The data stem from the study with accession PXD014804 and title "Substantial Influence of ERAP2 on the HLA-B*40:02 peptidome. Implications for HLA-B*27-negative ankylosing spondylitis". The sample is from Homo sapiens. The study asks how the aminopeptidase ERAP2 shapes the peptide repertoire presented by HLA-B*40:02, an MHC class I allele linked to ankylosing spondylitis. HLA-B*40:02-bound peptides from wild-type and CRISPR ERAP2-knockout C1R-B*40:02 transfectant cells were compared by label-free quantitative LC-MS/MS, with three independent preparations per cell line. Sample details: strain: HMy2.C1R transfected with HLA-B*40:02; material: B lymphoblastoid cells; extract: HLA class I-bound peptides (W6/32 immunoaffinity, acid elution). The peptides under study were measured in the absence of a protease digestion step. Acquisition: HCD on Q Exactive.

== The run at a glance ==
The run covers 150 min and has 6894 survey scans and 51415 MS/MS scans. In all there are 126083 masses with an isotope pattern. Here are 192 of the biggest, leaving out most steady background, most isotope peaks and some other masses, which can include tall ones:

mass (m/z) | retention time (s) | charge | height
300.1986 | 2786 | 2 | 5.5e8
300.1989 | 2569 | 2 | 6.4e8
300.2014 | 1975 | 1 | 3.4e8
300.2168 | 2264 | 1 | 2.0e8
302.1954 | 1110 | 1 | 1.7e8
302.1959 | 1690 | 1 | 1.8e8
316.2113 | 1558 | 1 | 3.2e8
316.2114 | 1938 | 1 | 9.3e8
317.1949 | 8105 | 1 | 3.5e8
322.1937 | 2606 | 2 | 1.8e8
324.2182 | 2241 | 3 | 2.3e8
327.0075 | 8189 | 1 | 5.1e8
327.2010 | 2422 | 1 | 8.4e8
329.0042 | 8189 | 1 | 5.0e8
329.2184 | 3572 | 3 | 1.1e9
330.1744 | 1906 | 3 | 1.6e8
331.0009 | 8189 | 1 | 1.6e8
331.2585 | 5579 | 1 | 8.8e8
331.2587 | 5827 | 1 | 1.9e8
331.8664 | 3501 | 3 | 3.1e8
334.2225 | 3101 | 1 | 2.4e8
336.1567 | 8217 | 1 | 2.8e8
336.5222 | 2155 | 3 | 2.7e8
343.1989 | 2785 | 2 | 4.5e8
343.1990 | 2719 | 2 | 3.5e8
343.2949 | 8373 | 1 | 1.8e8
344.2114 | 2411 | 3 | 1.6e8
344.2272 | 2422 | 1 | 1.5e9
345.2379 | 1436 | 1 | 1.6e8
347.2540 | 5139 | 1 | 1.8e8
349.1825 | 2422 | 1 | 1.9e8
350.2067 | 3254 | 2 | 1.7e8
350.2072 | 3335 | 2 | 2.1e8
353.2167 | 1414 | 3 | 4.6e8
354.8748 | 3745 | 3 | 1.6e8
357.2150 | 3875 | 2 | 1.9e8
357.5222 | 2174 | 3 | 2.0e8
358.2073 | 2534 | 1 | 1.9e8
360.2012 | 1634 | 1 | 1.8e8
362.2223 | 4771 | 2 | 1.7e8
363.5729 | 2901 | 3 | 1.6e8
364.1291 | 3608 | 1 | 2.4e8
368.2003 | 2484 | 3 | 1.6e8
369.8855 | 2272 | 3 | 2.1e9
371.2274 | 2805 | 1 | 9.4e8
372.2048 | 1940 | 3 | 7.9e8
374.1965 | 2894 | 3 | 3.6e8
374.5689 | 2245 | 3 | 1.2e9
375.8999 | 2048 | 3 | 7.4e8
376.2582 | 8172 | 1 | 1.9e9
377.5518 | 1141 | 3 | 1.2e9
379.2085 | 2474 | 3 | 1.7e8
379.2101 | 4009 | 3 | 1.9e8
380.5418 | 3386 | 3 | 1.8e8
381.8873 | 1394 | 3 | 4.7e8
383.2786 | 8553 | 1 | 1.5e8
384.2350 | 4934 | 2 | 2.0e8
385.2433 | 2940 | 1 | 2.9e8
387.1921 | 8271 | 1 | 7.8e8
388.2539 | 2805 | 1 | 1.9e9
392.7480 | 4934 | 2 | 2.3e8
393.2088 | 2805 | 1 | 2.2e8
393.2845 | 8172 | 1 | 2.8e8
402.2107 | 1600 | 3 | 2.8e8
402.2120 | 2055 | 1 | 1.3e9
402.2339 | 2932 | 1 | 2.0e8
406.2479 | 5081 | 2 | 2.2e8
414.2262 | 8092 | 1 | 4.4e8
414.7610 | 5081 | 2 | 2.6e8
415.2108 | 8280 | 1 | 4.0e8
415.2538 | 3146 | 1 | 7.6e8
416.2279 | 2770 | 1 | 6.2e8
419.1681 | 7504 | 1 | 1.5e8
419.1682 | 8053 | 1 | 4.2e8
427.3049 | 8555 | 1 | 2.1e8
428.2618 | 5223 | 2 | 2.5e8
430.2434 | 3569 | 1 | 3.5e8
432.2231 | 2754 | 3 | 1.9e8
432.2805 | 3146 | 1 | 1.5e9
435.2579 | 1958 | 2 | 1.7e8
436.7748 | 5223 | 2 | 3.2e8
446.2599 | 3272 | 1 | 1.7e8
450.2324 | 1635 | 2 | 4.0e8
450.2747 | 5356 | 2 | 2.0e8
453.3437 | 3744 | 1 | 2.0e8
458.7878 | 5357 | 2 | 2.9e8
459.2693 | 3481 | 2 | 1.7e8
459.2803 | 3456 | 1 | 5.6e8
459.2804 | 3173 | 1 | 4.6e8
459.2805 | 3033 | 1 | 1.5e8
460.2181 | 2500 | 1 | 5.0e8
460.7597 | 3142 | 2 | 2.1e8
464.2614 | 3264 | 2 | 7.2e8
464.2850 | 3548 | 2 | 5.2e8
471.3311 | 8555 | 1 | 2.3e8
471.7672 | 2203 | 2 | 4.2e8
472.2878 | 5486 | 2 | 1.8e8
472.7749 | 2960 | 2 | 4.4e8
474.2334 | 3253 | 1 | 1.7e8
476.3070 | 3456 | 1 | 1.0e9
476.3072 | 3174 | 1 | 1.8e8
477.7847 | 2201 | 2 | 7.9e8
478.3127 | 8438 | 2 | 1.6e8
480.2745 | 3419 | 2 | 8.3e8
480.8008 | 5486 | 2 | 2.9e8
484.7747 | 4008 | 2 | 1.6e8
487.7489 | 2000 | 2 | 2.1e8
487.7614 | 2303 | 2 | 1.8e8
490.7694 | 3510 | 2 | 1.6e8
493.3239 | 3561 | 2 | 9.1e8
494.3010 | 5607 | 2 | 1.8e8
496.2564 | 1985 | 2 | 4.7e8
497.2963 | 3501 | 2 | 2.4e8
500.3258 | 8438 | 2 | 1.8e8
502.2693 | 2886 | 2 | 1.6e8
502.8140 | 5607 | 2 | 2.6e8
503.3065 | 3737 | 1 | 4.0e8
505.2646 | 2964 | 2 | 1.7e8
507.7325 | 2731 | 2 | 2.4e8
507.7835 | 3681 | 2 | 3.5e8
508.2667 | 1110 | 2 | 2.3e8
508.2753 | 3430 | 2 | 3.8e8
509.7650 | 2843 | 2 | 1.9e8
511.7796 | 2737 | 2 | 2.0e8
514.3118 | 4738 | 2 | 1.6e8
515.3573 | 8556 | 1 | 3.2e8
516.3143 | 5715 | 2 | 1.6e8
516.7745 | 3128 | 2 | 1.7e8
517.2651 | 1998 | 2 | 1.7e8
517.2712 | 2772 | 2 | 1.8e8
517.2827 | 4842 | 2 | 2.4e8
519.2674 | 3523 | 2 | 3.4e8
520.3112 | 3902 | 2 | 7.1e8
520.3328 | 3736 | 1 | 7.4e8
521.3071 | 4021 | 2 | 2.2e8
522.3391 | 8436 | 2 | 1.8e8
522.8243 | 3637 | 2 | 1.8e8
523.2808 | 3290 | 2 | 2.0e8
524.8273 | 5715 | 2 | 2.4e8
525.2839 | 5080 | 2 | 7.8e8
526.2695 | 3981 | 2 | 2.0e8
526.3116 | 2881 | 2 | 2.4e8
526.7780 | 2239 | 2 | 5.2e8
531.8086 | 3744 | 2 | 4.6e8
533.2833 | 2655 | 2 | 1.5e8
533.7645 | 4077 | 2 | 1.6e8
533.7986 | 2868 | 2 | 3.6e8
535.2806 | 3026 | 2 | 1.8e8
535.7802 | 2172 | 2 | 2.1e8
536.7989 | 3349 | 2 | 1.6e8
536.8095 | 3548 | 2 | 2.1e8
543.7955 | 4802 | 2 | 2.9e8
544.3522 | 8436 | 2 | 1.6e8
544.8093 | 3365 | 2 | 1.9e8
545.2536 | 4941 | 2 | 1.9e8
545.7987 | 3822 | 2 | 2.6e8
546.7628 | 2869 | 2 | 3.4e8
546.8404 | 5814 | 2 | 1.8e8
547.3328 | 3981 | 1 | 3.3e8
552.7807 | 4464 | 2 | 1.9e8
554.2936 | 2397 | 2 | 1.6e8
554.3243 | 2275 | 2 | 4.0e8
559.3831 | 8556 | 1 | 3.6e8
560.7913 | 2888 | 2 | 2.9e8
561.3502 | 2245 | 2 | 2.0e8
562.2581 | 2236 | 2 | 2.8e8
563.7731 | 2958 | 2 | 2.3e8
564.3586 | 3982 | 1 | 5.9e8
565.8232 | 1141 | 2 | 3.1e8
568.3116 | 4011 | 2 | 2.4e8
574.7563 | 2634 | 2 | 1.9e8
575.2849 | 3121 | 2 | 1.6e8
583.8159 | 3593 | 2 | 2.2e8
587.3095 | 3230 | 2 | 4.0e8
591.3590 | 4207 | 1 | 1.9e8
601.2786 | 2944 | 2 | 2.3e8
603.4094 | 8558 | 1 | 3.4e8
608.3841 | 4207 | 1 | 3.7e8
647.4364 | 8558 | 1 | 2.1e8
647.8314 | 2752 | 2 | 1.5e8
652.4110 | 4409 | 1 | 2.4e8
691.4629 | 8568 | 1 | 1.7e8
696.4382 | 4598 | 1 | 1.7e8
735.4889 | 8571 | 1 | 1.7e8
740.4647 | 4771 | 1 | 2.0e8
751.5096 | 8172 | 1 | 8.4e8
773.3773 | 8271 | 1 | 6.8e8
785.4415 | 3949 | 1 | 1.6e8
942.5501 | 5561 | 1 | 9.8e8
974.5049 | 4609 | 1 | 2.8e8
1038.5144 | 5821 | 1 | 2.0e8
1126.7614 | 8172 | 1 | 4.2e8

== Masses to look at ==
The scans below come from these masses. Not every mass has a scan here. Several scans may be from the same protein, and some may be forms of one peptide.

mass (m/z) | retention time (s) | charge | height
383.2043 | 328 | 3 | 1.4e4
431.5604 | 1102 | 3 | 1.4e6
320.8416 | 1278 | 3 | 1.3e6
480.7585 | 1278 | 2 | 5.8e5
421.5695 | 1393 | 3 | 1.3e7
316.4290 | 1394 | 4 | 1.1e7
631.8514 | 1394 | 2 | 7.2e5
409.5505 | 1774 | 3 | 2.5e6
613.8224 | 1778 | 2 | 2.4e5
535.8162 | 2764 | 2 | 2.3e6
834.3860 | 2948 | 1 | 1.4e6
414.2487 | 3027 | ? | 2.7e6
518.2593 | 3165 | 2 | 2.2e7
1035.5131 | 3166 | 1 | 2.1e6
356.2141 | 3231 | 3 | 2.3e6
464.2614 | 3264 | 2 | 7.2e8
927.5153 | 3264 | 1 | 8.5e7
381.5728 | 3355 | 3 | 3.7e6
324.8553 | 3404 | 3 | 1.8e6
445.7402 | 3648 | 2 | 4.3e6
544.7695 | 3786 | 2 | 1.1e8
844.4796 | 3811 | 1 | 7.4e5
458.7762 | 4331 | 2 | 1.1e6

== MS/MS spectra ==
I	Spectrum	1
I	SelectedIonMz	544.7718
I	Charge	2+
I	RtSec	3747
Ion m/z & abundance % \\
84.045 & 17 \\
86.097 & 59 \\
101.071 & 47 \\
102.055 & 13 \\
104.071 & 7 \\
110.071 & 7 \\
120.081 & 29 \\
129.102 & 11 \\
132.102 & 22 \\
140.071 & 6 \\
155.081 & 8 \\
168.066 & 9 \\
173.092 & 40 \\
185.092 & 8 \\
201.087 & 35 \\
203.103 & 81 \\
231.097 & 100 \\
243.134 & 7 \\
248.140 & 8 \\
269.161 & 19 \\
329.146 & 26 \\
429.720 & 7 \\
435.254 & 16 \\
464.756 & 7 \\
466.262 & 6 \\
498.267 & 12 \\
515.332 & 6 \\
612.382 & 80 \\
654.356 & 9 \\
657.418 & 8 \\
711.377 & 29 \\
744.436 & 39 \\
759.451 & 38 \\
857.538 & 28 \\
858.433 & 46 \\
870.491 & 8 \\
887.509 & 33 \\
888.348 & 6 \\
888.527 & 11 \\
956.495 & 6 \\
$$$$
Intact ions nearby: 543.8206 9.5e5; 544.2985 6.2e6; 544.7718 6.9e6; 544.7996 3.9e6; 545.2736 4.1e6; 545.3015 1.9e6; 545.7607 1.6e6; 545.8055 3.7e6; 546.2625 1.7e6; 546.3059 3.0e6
Marked peaks: 132.102 [y1+], 269.161 [y2+], 498.267 [y4+], 654.356 [y6+], 711.377 [y7+], 231.097 [b2+], 203.103 [a2+], 84.045 [imm(E-H2O)], 86.097 [imm(L/I)], 101.071 [imm(Q)], 102.055 [imm(E)], 110.071 [imm(H)], 120.081 [imm(F)]
Call: TEFGGVTQHL
Probability: 99%
Could also be: none close
Source protein: Separin (ESPL1, Q14674)
Likely also present: AEQFPRQVL (2+), giving 201.087 [b2+], 329.146 [b3+], 515.332 [y4+], 612.382 [y5+], 759.451 [y6+], 887.509 [y7+], 956.495 [b8+]

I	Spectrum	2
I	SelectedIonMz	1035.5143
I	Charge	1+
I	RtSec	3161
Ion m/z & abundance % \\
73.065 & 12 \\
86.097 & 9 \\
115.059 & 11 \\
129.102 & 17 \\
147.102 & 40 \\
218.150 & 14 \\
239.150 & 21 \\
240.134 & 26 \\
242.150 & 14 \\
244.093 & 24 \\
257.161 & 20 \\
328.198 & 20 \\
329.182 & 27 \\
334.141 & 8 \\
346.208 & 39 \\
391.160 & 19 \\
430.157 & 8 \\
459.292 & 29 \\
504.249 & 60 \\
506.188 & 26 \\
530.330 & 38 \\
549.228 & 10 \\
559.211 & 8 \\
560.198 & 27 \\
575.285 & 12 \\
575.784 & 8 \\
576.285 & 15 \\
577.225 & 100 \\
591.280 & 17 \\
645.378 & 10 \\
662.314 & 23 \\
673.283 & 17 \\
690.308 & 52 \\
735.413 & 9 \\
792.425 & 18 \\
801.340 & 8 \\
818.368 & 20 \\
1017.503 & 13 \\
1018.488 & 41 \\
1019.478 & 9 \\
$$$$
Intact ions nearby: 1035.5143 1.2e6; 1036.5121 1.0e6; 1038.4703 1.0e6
Marked peaks: 218.150 [y2+], 346.208 [y3+], 459.292 [y4+], 530.330 [y5+], 792.425 [y7+], 244.093 [b2+], 391.160 [b3+], 506.188 [b4+], 577.225 [b5+], 690.308 [b6+], 818.368 [b7+], 328.198 [y3-H2O+], 559.211 [b5-H2O+], 560.198 [b5-NH3+], 673.283 [b6-NH3+], 801.340 [b7-NH3+], 549.228 [a5+], 662.314 [a6+], 1017.503 [parent-H2O+], 1018.488 [parent-NH3+], 242.150 [int IQ], 257.161 [int QK], 334.141 [int FDA], 86.097 [imm(L/I)]
Call: NEFDAIQKA
Probability: 99%
Could also be: none close
Source protein: Separin (ESPL1, Q14674)

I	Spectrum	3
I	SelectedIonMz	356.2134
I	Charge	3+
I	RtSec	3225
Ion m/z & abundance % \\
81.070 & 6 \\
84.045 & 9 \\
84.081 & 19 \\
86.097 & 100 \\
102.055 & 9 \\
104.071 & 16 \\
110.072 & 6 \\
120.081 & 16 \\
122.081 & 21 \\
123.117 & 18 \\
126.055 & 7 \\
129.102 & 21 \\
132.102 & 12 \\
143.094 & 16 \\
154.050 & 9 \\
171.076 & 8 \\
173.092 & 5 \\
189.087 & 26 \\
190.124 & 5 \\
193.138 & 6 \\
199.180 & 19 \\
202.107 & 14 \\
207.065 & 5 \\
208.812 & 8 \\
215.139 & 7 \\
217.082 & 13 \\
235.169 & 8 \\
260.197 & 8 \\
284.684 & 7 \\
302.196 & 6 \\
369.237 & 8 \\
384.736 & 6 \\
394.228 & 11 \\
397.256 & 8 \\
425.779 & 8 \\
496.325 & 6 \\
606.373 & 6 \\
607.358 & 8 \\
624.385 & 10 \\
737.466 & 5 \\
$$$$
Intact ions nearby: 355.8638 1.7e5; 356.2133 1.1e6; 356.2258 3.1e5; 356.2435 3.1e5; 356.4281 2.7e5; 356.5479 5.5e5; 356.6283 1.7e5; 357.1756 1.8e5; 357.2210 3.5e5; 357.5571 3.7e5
Marked peaks: 132.102 [y1+], 260.197 [y2+], 397.256 [y3+], 496.325 [y4+], 624.385 [y5+], 737.466 [y6+], 369.237 [y6++], 425.779 [y7++], 217.082 [b2+], 607.358 [y5-NH3+], 189.087 [a2+], 84.045 [imm(E-H2O)], 84.081 [imm(K-NH3)], 86.097 [imm(L/I)], 102.055 [imm(E)], 110.072 [imm(H)]
Call: SELIQVHKL
Probability: 99%
Could also be: none close
Source protein: 5'-3' DNA helicase ZGRF1 (ZGRF1, Q86YA3)

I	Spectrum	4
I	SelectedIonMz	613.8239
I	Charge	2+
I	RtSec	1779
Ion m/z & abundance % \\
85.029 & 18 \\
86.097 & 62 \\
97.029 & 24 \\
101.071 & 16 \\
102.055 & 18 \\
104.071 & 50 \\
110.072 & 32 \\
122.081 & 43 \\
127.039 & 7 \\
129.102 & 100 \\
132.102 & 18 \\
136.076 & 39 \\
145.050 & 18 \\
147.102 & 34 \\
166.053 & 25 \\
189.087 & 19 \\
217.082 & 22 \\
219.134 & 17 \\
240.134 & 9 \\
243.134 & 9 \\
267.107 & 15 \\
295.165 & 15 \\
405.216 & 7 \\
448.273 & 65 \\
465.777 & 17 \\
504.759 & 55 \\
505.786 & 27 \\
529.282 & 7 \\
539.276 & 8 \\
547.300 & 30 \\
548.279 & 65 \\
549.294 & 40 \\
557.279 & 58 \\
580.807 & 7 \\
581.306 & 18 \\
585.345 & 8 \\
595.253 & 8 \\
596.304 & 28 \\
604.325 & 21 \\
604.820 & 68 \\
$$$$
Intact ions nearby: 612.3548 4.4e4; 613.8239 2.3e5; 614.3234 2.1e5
Marked peaks: 132.102 [y1+], 219.134 [y2+], 448.273 [y7++], 505.786 [y8++], 217.082 [b2+], 504.759 [b8++], 548.279 [b9++], 539.276 [b9-H2O++], 189.087 [a2+], 604.820 [parent-H2O++], 86.097 [imm(L/I)], 102.055 [imm(E)], 136.076 [imm(Y)]
Call: SEDKRKTYSL
Probability: 90%
Could also be: none close
Source protein: 1-phosphatidylinositol 3-phosphate 5-kinase (PIKFYVE, Q9Y2I7)

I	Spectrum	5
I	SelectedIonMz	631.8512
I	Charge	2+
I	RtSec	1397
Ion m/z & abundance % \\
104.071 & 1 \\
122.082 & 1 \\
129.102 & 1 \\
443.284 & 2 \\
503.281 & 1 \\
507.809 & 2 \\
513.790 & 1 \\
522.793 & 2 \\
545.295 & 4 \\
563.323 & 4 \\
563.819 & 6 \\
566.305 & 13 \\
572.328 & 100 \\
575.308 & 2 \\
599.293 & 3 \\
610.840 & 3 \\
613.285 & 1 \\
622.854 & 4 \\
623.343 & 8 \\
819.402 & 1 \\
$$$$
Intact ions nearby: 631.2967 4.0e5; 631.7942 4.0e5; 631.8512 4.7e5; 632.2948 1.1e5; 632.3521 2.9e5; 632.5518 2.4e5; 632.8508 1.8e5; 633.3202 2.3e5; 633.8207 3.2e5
Marked peaks: 503.281 [y7++], 819.402 [b6+], 566.305 [b8++], 622.854 [parent-H2O++], 623.343 [parent-NH3++]
Call: KEFERERRL
Probability: 90%
Could also be: none close
Source protein: NADH dehydrogenase [ubiquinone] 1 beta subcomplex subunit 7 (NDUFB7, P17568)

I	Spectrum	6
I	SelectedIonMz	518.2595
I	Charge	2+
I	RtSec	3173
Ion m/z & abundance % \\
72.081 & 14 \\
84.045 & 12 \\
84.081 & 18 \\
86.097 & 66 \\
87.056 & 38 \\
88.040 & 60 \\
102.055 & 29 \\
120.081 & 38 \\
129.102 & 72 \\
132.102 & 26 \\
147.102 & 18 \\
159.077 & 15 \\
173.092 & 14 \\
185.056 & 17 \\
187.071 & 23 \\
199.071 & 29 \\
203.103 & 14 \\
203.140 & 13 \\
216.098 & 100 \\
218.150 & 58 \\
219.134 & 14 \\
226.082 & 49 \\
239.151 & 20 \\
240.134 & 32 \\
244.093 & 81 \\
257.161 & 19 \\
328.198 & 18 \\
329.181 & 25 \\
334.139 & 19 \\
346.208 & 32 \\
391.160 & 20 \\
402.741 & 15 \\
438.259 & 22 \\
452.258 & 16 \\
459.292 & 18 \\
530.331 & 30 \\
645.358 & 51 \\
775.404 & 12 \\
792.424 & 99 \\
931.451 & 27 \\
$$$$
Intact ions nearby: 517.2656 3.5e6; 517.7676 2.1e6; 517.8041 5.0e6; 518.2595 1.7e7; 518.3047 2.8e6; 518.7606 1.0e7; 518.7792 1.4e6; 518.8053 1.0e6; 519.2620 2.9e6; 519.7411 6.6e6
Same neutral mass as scan 2, in a different charge state and at about the same time. The peaks in common include scan 2's b2+, b3+, y2+, y3+, y4+, y5+ and y7+.
Marked peaks: 218.150 [y2+], 346.208 [y3+], 459.292 [y4+], 530.331 [y5+], 645.358 [y6+], 792.424 [y7+], 244.093 [b2+], 391.160 [b3+], 328.198 [y3-H2O+], 329.181 [y3-NH3+], 775.404 [y7-NH3+], 226.082 [b2-H2O+], 87.056 [a1+], 216.098 [a2+], 159.077 [int DA-CO], 187.071 [int DA], 257.161 [int QK], 334.139 [int FDA], 84.045 [imm(E-H2O)], 84.081 [imm(K-NH3)], 86.097 [imm(L/I)], 88.040 [imm(D)], 102.055 [imm(E)], 120.081 [imm(F)]
Call: NEFDAIQKA
Probability: 99%
Could also be: none close
Source protein: Separin (ESPL1, Q14674)

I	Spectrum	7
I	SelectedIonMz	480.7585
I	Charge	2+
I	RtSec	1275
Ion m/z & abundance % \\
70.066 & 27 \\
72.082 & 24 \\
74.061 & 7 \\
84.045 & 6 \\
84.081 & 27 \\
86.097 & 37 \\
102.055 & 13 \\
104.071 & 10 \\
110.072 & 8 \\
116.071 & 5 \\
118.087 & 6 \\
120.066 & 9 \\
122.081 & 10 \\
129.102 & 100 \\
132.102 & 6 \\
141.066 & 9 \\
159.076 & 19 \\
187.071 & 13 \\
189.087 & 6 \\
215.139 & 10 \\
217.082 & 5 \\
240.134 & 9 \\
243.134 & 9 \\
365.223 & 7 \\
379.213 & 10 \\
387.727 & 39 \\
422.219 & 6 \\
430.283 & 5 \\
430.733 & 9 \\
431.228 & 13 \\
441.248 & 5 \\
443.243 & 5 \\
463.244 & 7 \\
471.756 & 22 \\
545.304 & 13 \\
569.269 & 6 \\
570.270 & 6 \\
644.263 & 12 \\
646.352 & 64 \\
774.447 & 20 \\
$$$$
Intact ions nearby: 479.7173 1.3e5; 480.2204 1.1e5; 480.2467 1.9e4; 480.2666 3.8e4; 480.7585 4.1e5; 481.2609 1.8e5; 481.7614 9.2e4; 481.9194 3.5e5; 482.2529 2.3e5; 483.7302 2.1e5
Marked peaks: 118.087 [y1+], 545.304 [y5+], 646.352 [y6+], 774.447 [y7+], 387.727 [y7++], 187.071 [b2+], 422.219 [b8++], 379.213 [y7-NH3++], 443.243 [y8-H2O++], 159.076 [a2+], 471.756 [parent-H2O++], 72.082 [imm(V)], 74.061 [imm(T)], 84.045 [imm(E-H2O)], 84.081 [imm(K-NH3)], 102.055 [imm(E)]
Call: GEKTDRVGV
Probability: 99%
Could also be: none close
Source protein: GRB10-interacting GYF protein 2 (GIGYF2, Q6Y7W6)

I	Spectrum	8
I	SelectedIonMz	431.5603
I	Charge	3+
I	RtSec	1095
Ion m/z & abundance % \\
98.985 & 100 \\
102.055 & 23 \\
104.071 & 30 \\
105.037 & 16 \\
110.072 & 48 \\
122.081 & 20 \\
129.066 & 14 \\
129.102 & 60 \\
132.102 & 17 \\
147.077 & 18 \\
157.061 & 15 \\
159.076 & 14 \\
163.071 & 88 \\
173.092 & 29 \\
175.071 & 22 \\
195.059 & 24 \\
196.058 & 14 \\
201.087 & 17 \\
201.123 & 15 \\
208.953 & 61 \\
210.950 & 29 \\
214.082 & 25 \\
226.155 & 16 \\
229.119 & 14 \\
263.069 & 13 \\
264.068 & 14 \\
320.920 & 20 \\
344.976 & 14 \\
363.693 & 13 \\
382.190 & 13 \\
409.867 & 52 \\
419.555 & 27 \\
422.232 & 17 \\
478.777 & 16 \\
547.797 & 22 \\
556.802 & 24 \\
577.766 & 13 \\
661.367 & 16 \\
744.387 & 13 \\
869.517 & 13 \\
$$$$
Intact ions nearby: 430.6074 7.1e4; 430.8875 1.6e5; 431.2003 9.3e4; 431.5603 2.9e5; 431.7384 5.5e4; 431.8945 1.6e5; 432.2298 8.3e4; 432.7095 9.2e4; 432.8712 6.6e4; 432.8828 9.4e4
Marked peaks: 163.071 [y2+], 226.155 [b2+], 869.517 [b8+], 478.777 [b9++], 556.802 [b11-H2O++], 102.055 [imm(E)]
Call: PKSKELVSSSSSG
Probability: 75%
Could also be: none close
Source protein: Activated RNA polymerase II transcriptional coactivator p15 (SUB1, P53999), if the peptide is right

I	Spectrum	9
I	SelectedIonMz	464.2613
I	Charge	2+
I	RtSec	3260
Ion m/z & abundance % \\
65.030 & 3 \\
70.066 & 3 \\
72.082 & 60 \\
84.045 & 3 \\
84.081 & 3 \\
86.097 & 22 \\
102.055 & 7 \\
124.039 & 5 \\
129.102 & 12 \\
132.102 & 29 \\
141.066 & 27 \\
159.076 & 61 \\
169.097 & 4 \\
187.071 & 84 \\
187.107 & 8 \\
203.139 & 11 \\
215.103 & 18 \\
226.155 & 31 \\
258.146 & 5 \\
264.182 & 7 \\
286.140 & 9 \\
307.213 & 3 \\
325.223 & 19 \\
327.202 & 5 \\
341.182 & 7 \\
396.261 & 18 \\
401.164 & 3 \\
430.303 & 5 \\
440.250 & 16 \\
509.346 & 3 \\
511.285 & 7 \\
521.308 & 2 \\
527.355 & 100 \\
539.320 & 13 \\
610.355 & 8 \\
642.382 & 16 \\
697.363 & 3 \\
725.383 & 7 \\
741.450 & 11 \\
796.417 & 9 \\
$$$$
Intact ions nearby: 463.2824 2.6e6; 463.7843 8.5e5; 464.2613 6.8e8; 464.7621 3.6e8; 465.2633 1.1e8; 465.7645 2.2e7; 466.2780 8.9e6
Marked peaks: 132.102 [y1+], 203.139 [y2+], 430.303 [y4+], 527.355 [y5+], 264.182 [y5++], 642.382 [y6+], 741.450 [y7+], 187.071 [b2+], 286.140 [b3+], 401.164 [b4+], 725.383 [b7+], 796.417 [b8+], 159.076 [a2+], 258.146 [a3+], 187.107 [int VD-CO], 215.103 [int VD], 226.155 [int PK], 325.223 [int PKV], 341.182 [int DPK], 396.261 [int PKVA], 440.250 [int VDPK], 70.066 [imm(P)], 72.082 [imm(V)], 84.045 [imm(E-H2O)], 84.081 [imm(K-NH3)], 86.097 [imm(L/I)], 102.055 [imm(E)]
Call: GEVDPKVAL
Probability: 99%
Could also be: none close
Source protein: NADH dehydrogenase [ubiquinone] 1 beta subcomplex subunit 7 (NDUFB7, P17568)

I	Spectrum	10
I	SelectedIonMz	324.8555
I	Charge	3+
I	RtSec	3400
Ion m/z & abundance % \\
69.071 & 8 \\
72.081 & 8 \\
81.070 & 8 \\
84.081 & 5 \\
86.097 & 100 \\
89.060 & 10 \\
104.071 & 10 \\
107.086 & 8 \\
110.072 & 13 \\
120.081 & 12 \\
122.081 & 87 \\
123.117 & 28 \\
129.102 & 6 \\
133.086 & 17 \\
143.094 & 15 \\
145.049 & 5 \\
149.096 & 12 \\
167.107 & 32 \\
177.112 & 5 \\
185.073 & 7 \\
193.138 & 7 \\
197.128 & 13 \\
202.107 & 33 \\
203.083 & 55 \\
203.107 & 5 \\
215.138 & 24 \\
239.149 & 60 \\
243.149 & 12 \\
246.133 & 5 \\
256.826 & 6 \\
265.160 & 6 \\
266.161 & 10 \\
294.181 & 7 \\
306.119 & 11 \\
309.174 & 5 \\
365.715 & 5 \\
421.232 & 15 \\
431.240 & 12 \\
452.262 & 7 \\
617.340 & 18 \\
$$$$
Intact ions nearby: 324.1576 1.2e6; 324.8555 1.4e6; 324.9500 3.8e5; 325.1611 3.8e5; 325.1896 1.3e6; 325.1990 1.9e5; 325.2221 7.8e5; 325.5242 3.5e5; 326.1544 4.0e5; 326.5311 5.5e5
Marked peaks: 294.181 [y2+], 431.240 [y3+], 617.340 [y5+], 309.174 [y5++], 365.715 [y6++], 421.232 [y7-H2O++], 215.138 [a2+], 452.262 [int SVHK], 72.081 [imm(V)], 84.081 [imm(K-NH3)], 86.097 [imm(L/I)], 110.072 [imm(H)], 120.081 [imm(F)]
Call: IEISVHKF
Probability: 98%
Could also be: none close
Source protein: Retinoblastoma-associated protein (RB1, P06400)

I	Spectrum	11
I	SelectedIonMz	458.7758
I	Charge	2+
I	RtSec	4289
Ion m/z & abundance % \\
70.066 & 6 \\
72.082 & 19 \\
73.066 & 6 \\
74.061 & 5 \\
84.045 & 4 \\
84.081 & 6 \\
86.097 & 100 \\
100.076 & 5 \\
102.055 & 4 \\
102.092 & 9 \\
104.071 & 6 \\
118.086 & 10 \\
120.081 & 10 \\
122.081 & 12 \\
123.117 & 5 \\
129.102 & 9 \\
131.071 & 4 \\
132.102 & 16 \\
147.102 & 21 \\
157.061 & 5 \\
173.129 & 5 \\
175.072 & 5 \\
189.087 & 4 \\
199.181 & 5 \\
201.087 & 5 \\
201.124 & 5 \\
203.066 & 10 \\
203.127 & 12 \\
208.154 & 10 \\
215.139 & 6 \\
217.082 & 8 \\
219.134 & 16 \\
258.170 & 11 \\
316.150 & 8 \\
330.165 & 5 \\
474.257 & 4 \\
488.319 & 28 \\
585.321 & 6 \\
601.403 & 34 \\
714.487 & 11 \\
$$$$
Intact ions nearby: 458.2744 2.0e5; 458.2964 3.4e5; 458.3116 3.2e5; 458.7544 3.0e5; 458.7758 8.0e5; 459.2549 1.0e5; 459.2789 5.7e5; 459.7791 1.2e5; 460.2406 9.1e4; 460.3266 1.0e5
Marked peaks: 118.086 [y1+], 488.319 [y4+], 601.403 [y5+], 714.487 [y6+], 203.066 [b2+], 316.150 [b3+], 100.076 [y1-H2O+], 175.072 [a2+], 215.139 [int IT], 72.082 [imm(V)], 74.061 [imm(T)], 86.097 [imm(L/I)]
Call: SDIITRIV
Probability: 70%
Could also be: SDLLRTVI (25%)
Source protein: Choline-phosphate cytidylyltransferase A (PCYT1A, P49585) (or a close relative), if the peptide is right

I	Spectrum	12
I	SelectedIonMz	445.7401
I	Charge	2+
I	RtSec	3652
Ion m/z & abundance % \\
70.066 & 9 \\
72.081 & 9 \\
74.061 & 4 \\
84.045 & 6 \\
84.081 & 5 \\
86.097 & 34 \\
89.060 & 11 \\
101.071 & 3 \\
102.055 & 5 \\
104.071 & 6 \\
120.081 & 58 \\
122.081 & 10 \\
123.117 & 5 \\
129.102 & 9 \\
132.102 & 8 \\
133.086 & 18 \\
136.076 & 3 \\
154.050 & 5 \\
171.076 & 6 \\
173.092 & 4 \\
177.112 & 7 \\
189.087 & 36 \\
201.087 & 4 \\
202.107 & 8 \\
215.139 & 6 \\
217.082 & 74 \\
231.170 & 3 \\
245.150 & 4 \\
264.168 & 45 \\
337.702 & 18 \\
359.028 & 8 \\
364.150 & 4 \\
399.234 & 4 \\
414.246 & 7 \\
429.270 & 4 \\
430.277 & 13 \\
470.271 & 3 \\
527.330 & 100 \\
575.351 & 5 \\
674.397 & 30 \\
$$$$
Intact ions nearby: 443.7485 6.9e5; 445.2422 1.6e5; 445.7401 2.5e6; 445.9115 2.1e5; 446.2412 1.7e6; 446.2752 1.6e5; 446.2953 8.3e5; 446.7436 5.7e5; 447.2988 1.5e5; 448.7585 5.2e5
Marked peaks: 132.102 [y1+], 430.277 [y4+], 527.330 [y5+], 264.168 [y5++], 674.397 [y6+], 337.702 [y6++], 217.082 [b2+], 364.150 [b3+], 189.087 [a2+], 70.066 [imm(P)], 84.045 [imm(E-H2O)], 86.097 [imm(L/I)], 102.055 [imm(E)], 120.081 [imm(F)]
Call: SEFPAARL
Probability: 99%
Could also be: none close
Source protein: BCL-6 corepressor (BCOR, Q6W2J9)

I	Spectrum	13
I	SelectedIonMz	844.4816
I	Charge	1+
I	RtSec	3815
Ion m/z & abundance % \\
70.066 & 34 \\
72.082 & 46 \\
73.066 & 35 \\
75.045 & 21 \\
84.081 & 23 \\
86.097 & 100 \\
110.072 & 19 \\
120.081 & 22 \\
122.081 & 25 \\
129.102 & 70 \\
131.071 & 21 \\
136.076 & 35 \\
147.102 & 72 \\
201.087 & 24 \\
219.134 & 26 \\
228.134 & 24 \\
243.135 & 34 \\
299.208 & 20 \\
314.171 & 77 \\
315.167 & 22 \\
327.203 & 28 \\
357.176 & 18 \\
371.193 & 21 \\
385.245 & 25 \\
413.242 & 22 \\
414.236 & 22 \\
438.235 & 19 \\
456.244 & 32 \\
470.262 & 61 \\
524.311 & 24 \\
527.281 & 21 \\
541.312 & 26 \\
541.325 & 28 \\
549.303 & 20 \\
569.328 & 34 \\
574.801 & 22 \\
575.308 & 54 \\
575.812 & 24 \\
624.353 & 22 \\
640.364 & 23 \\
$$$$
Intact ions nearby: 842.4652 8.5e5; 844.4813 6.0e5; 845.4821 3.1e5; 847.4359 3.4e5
Marked peaks: 243.135 [b2+], 314.171 [b3+], 413.242 [b4+], 470.262 [b5+], 569.328 [b6+], 640.364 [b7+], 414.236 [y5-H2O+], 385.245 [a4+], 228.134 [int AVG], 315.167 [int GVAS], 327.203 [int AVGV], 357.176 [int EAVG], 72.082 [imm(V)], 86.097 [imm(L/I)]
Call: LEAVGVASV
Probability: 99%
Could also be: none close
Source protein: Glycerol-3-phosphate phosphatase (PGP, A6NDG6)

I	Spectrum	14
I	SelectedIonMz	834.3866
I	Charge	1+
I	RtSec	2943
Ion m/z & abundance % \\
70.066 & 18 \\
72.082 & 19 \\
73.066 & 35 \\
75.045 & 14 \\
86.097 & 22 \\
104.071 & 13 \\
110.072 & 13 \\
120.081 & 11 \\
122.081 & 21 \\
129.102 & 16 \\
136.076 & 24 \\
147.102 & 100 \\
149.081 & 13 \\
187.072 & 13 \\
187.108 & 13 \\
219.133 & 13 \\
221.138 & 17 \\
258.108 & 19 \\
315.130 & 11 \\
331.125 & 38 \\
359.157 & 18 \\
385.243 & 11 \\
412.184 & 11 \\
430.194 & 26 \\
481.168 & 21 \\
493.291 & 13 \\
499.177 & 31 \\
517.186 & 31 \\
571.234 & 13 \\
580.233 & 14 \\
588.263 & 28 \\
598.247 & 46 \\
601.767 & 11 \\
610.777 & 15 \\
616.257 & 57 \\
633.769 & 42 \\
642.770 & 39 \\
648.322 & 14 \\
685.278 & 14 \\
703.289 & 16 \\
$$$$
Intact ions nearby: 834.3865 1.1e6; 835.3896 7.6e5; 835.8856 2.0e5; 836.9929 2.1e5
Marked peaks: 219.133 [y2+], 648.322 [y7+], 187.072 [b2+], 258.108 [b3+], 315.130 [b4+], 517.186 [b6+], 616.257 [b7+], 703.289 [b8+], 499.177 [b6-H2O+], 598.247 [b7-H2O+], 685.278 [b8-H2O+], 588.263 [a7+], 331.125 [int AGSD], 359.157 [int GSDV], 72.082 [imm(V)], 86.097 [imm(L/I)]
Call: GEAGSDVSL
Probability: 99%
Could also be: none close
Source protein: Choline transporter-like protein 2 (SLC44A2, Q8IWA5)

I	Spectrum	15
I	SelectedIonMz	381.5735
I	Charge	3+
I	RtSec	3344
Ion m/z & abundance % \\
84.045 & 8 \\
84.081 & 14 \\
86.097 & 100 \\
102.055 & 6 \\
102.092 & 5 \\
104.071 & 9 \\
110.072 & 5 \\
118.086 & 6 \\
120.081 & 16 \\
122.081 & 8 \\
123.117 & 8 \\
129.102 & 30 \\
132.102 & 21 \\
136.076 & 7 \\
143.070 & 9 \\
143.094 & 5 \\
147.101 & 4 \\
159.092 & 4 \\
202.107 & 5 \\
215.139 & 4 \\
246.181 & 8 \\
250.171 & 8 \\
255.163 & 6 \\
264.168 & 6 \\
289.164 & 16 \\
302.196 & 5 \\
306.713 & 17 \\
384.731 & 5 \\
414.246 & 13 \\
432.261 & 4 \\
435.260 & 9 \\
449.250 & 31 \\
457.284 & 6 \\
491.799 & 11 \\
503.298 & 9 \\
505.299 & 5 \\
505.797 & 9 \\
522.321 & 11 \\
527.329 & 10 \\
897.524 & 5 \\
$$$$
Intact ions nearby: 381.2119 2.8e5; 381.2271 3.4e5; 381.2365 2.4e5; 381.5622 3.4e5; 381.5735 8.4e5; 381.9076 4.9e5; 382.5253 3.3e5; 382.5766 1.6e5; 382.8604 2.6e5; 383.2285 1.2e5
Marked peaks: 118.086 [y1+], 246.181 [y2+], 432.261 [y3+], 503.298 [y4+], 414.246 [b3+], 527.329 [b4+], 264.168 [b4++], 897.524 [b7+], 255.163 [b4-H2O++], 84.045 [imm(E-H2O)], 84.081 [imm(K-NH3)], 86.097 [imm(L/I)], 102.055 [imm(E)], 159.092 [imm(W)]
Call: REKLIAWKV
Probability: 99%
Could also be: none close
Source protein: Inositol hexakisphosphate and diphosphoinositol-pentakisphosphate kinase 2 (PPIP5K2, O43314)

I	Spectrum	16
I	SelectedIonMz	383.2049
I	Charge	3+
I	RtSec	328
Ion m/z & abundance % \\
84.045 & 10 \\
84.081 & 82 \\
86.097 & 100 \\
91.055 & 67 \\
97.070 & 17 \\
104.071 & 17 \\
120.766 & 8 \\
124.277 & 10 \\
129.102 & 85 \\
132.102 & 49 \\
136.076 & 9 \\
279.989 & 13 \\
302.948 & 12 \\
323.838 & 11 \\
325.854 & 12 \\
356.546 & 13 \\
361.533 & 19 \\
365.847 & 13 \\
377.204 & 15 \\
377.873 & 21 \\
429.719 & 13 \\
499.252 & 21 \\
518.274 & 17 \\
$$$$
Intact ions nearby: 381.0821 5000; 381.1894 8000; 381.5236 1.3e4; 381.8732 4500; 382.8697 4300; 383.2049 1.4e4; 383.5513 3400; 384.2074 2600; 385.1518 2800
Marked peaks: -
Call: no reliable match

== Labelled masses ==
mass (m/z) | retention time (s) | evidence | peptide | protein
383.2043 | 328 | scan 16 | not assigned | -
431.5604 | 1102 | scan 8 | PKSKELVSSSSSG (uncertain) | SUB1, if the peptide is right
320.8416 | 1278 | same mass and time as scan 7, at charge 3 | GEKTDRVGV | GIGYF2
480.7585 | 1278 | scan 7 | GEKTDRVGV | GIGYF2
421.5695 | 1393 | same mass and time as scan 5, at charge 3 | KEFERERRL | NDUFB7
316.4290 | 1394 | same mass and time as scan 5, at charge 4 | KEFERERRL | NDUFB7
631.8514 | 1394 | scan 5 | KEFERERRL | NDUFB7
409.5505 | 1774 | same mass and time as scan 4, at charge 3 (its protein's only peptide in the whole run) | SEDKRKTYSL | PIKFYVE (rests on one peptide)
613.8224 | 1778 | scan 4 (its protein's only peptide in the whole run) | SEDKRKTYSL | PIKFYVE (rests on one peptide)
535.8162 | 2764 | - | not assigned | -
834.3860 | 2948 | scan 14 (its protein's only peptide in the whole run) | GEAGSDVSL | SLC44A2 (rests on one peptide)
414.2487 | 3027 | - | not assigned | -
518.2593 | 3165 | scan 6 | NEFDAIQKA | ESPL1
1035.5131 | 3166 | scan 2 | NEFDAIQKA | ESPL1
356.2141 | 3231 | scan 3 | SELIQVHKL | ZGRF1
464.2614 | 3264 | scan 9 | GEVDPKVAL | NDUFB7
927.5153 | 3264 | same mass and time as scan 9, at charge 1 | GEVDPKVAL | NDUFB7
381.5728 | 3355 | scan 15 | REKLIAWKV | PPIP5K2
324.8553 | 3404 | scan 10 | IEISVHKF | RB1
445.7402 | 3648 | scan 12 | SEFPAARL | BCOR
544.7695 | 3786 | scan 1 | TEFGGVTQHL | ESPL1
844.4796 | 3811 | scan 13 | LEAVGVASV | PGP
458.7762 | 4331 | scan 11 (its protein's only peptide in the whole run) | SDIITRIV (uncertain) | PCYT1A (or a close relative), if the peptide is right (rests on one peptide)

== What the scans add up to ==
- Scans 1, 2 and 6: 2 peptides of Separin (ESPL1, Q14674). These scans cover residues 1062-1071 and 1755-1763 of its 2120 residues.
- Scans 5 and 9: 2 peptides of NADH dehydrogenase [ubiquinone] 1 beta subcomplex subunit 7 (NDUFB7, P17568). These scans cover residues 100-108 and 129-137 of its 137 residues.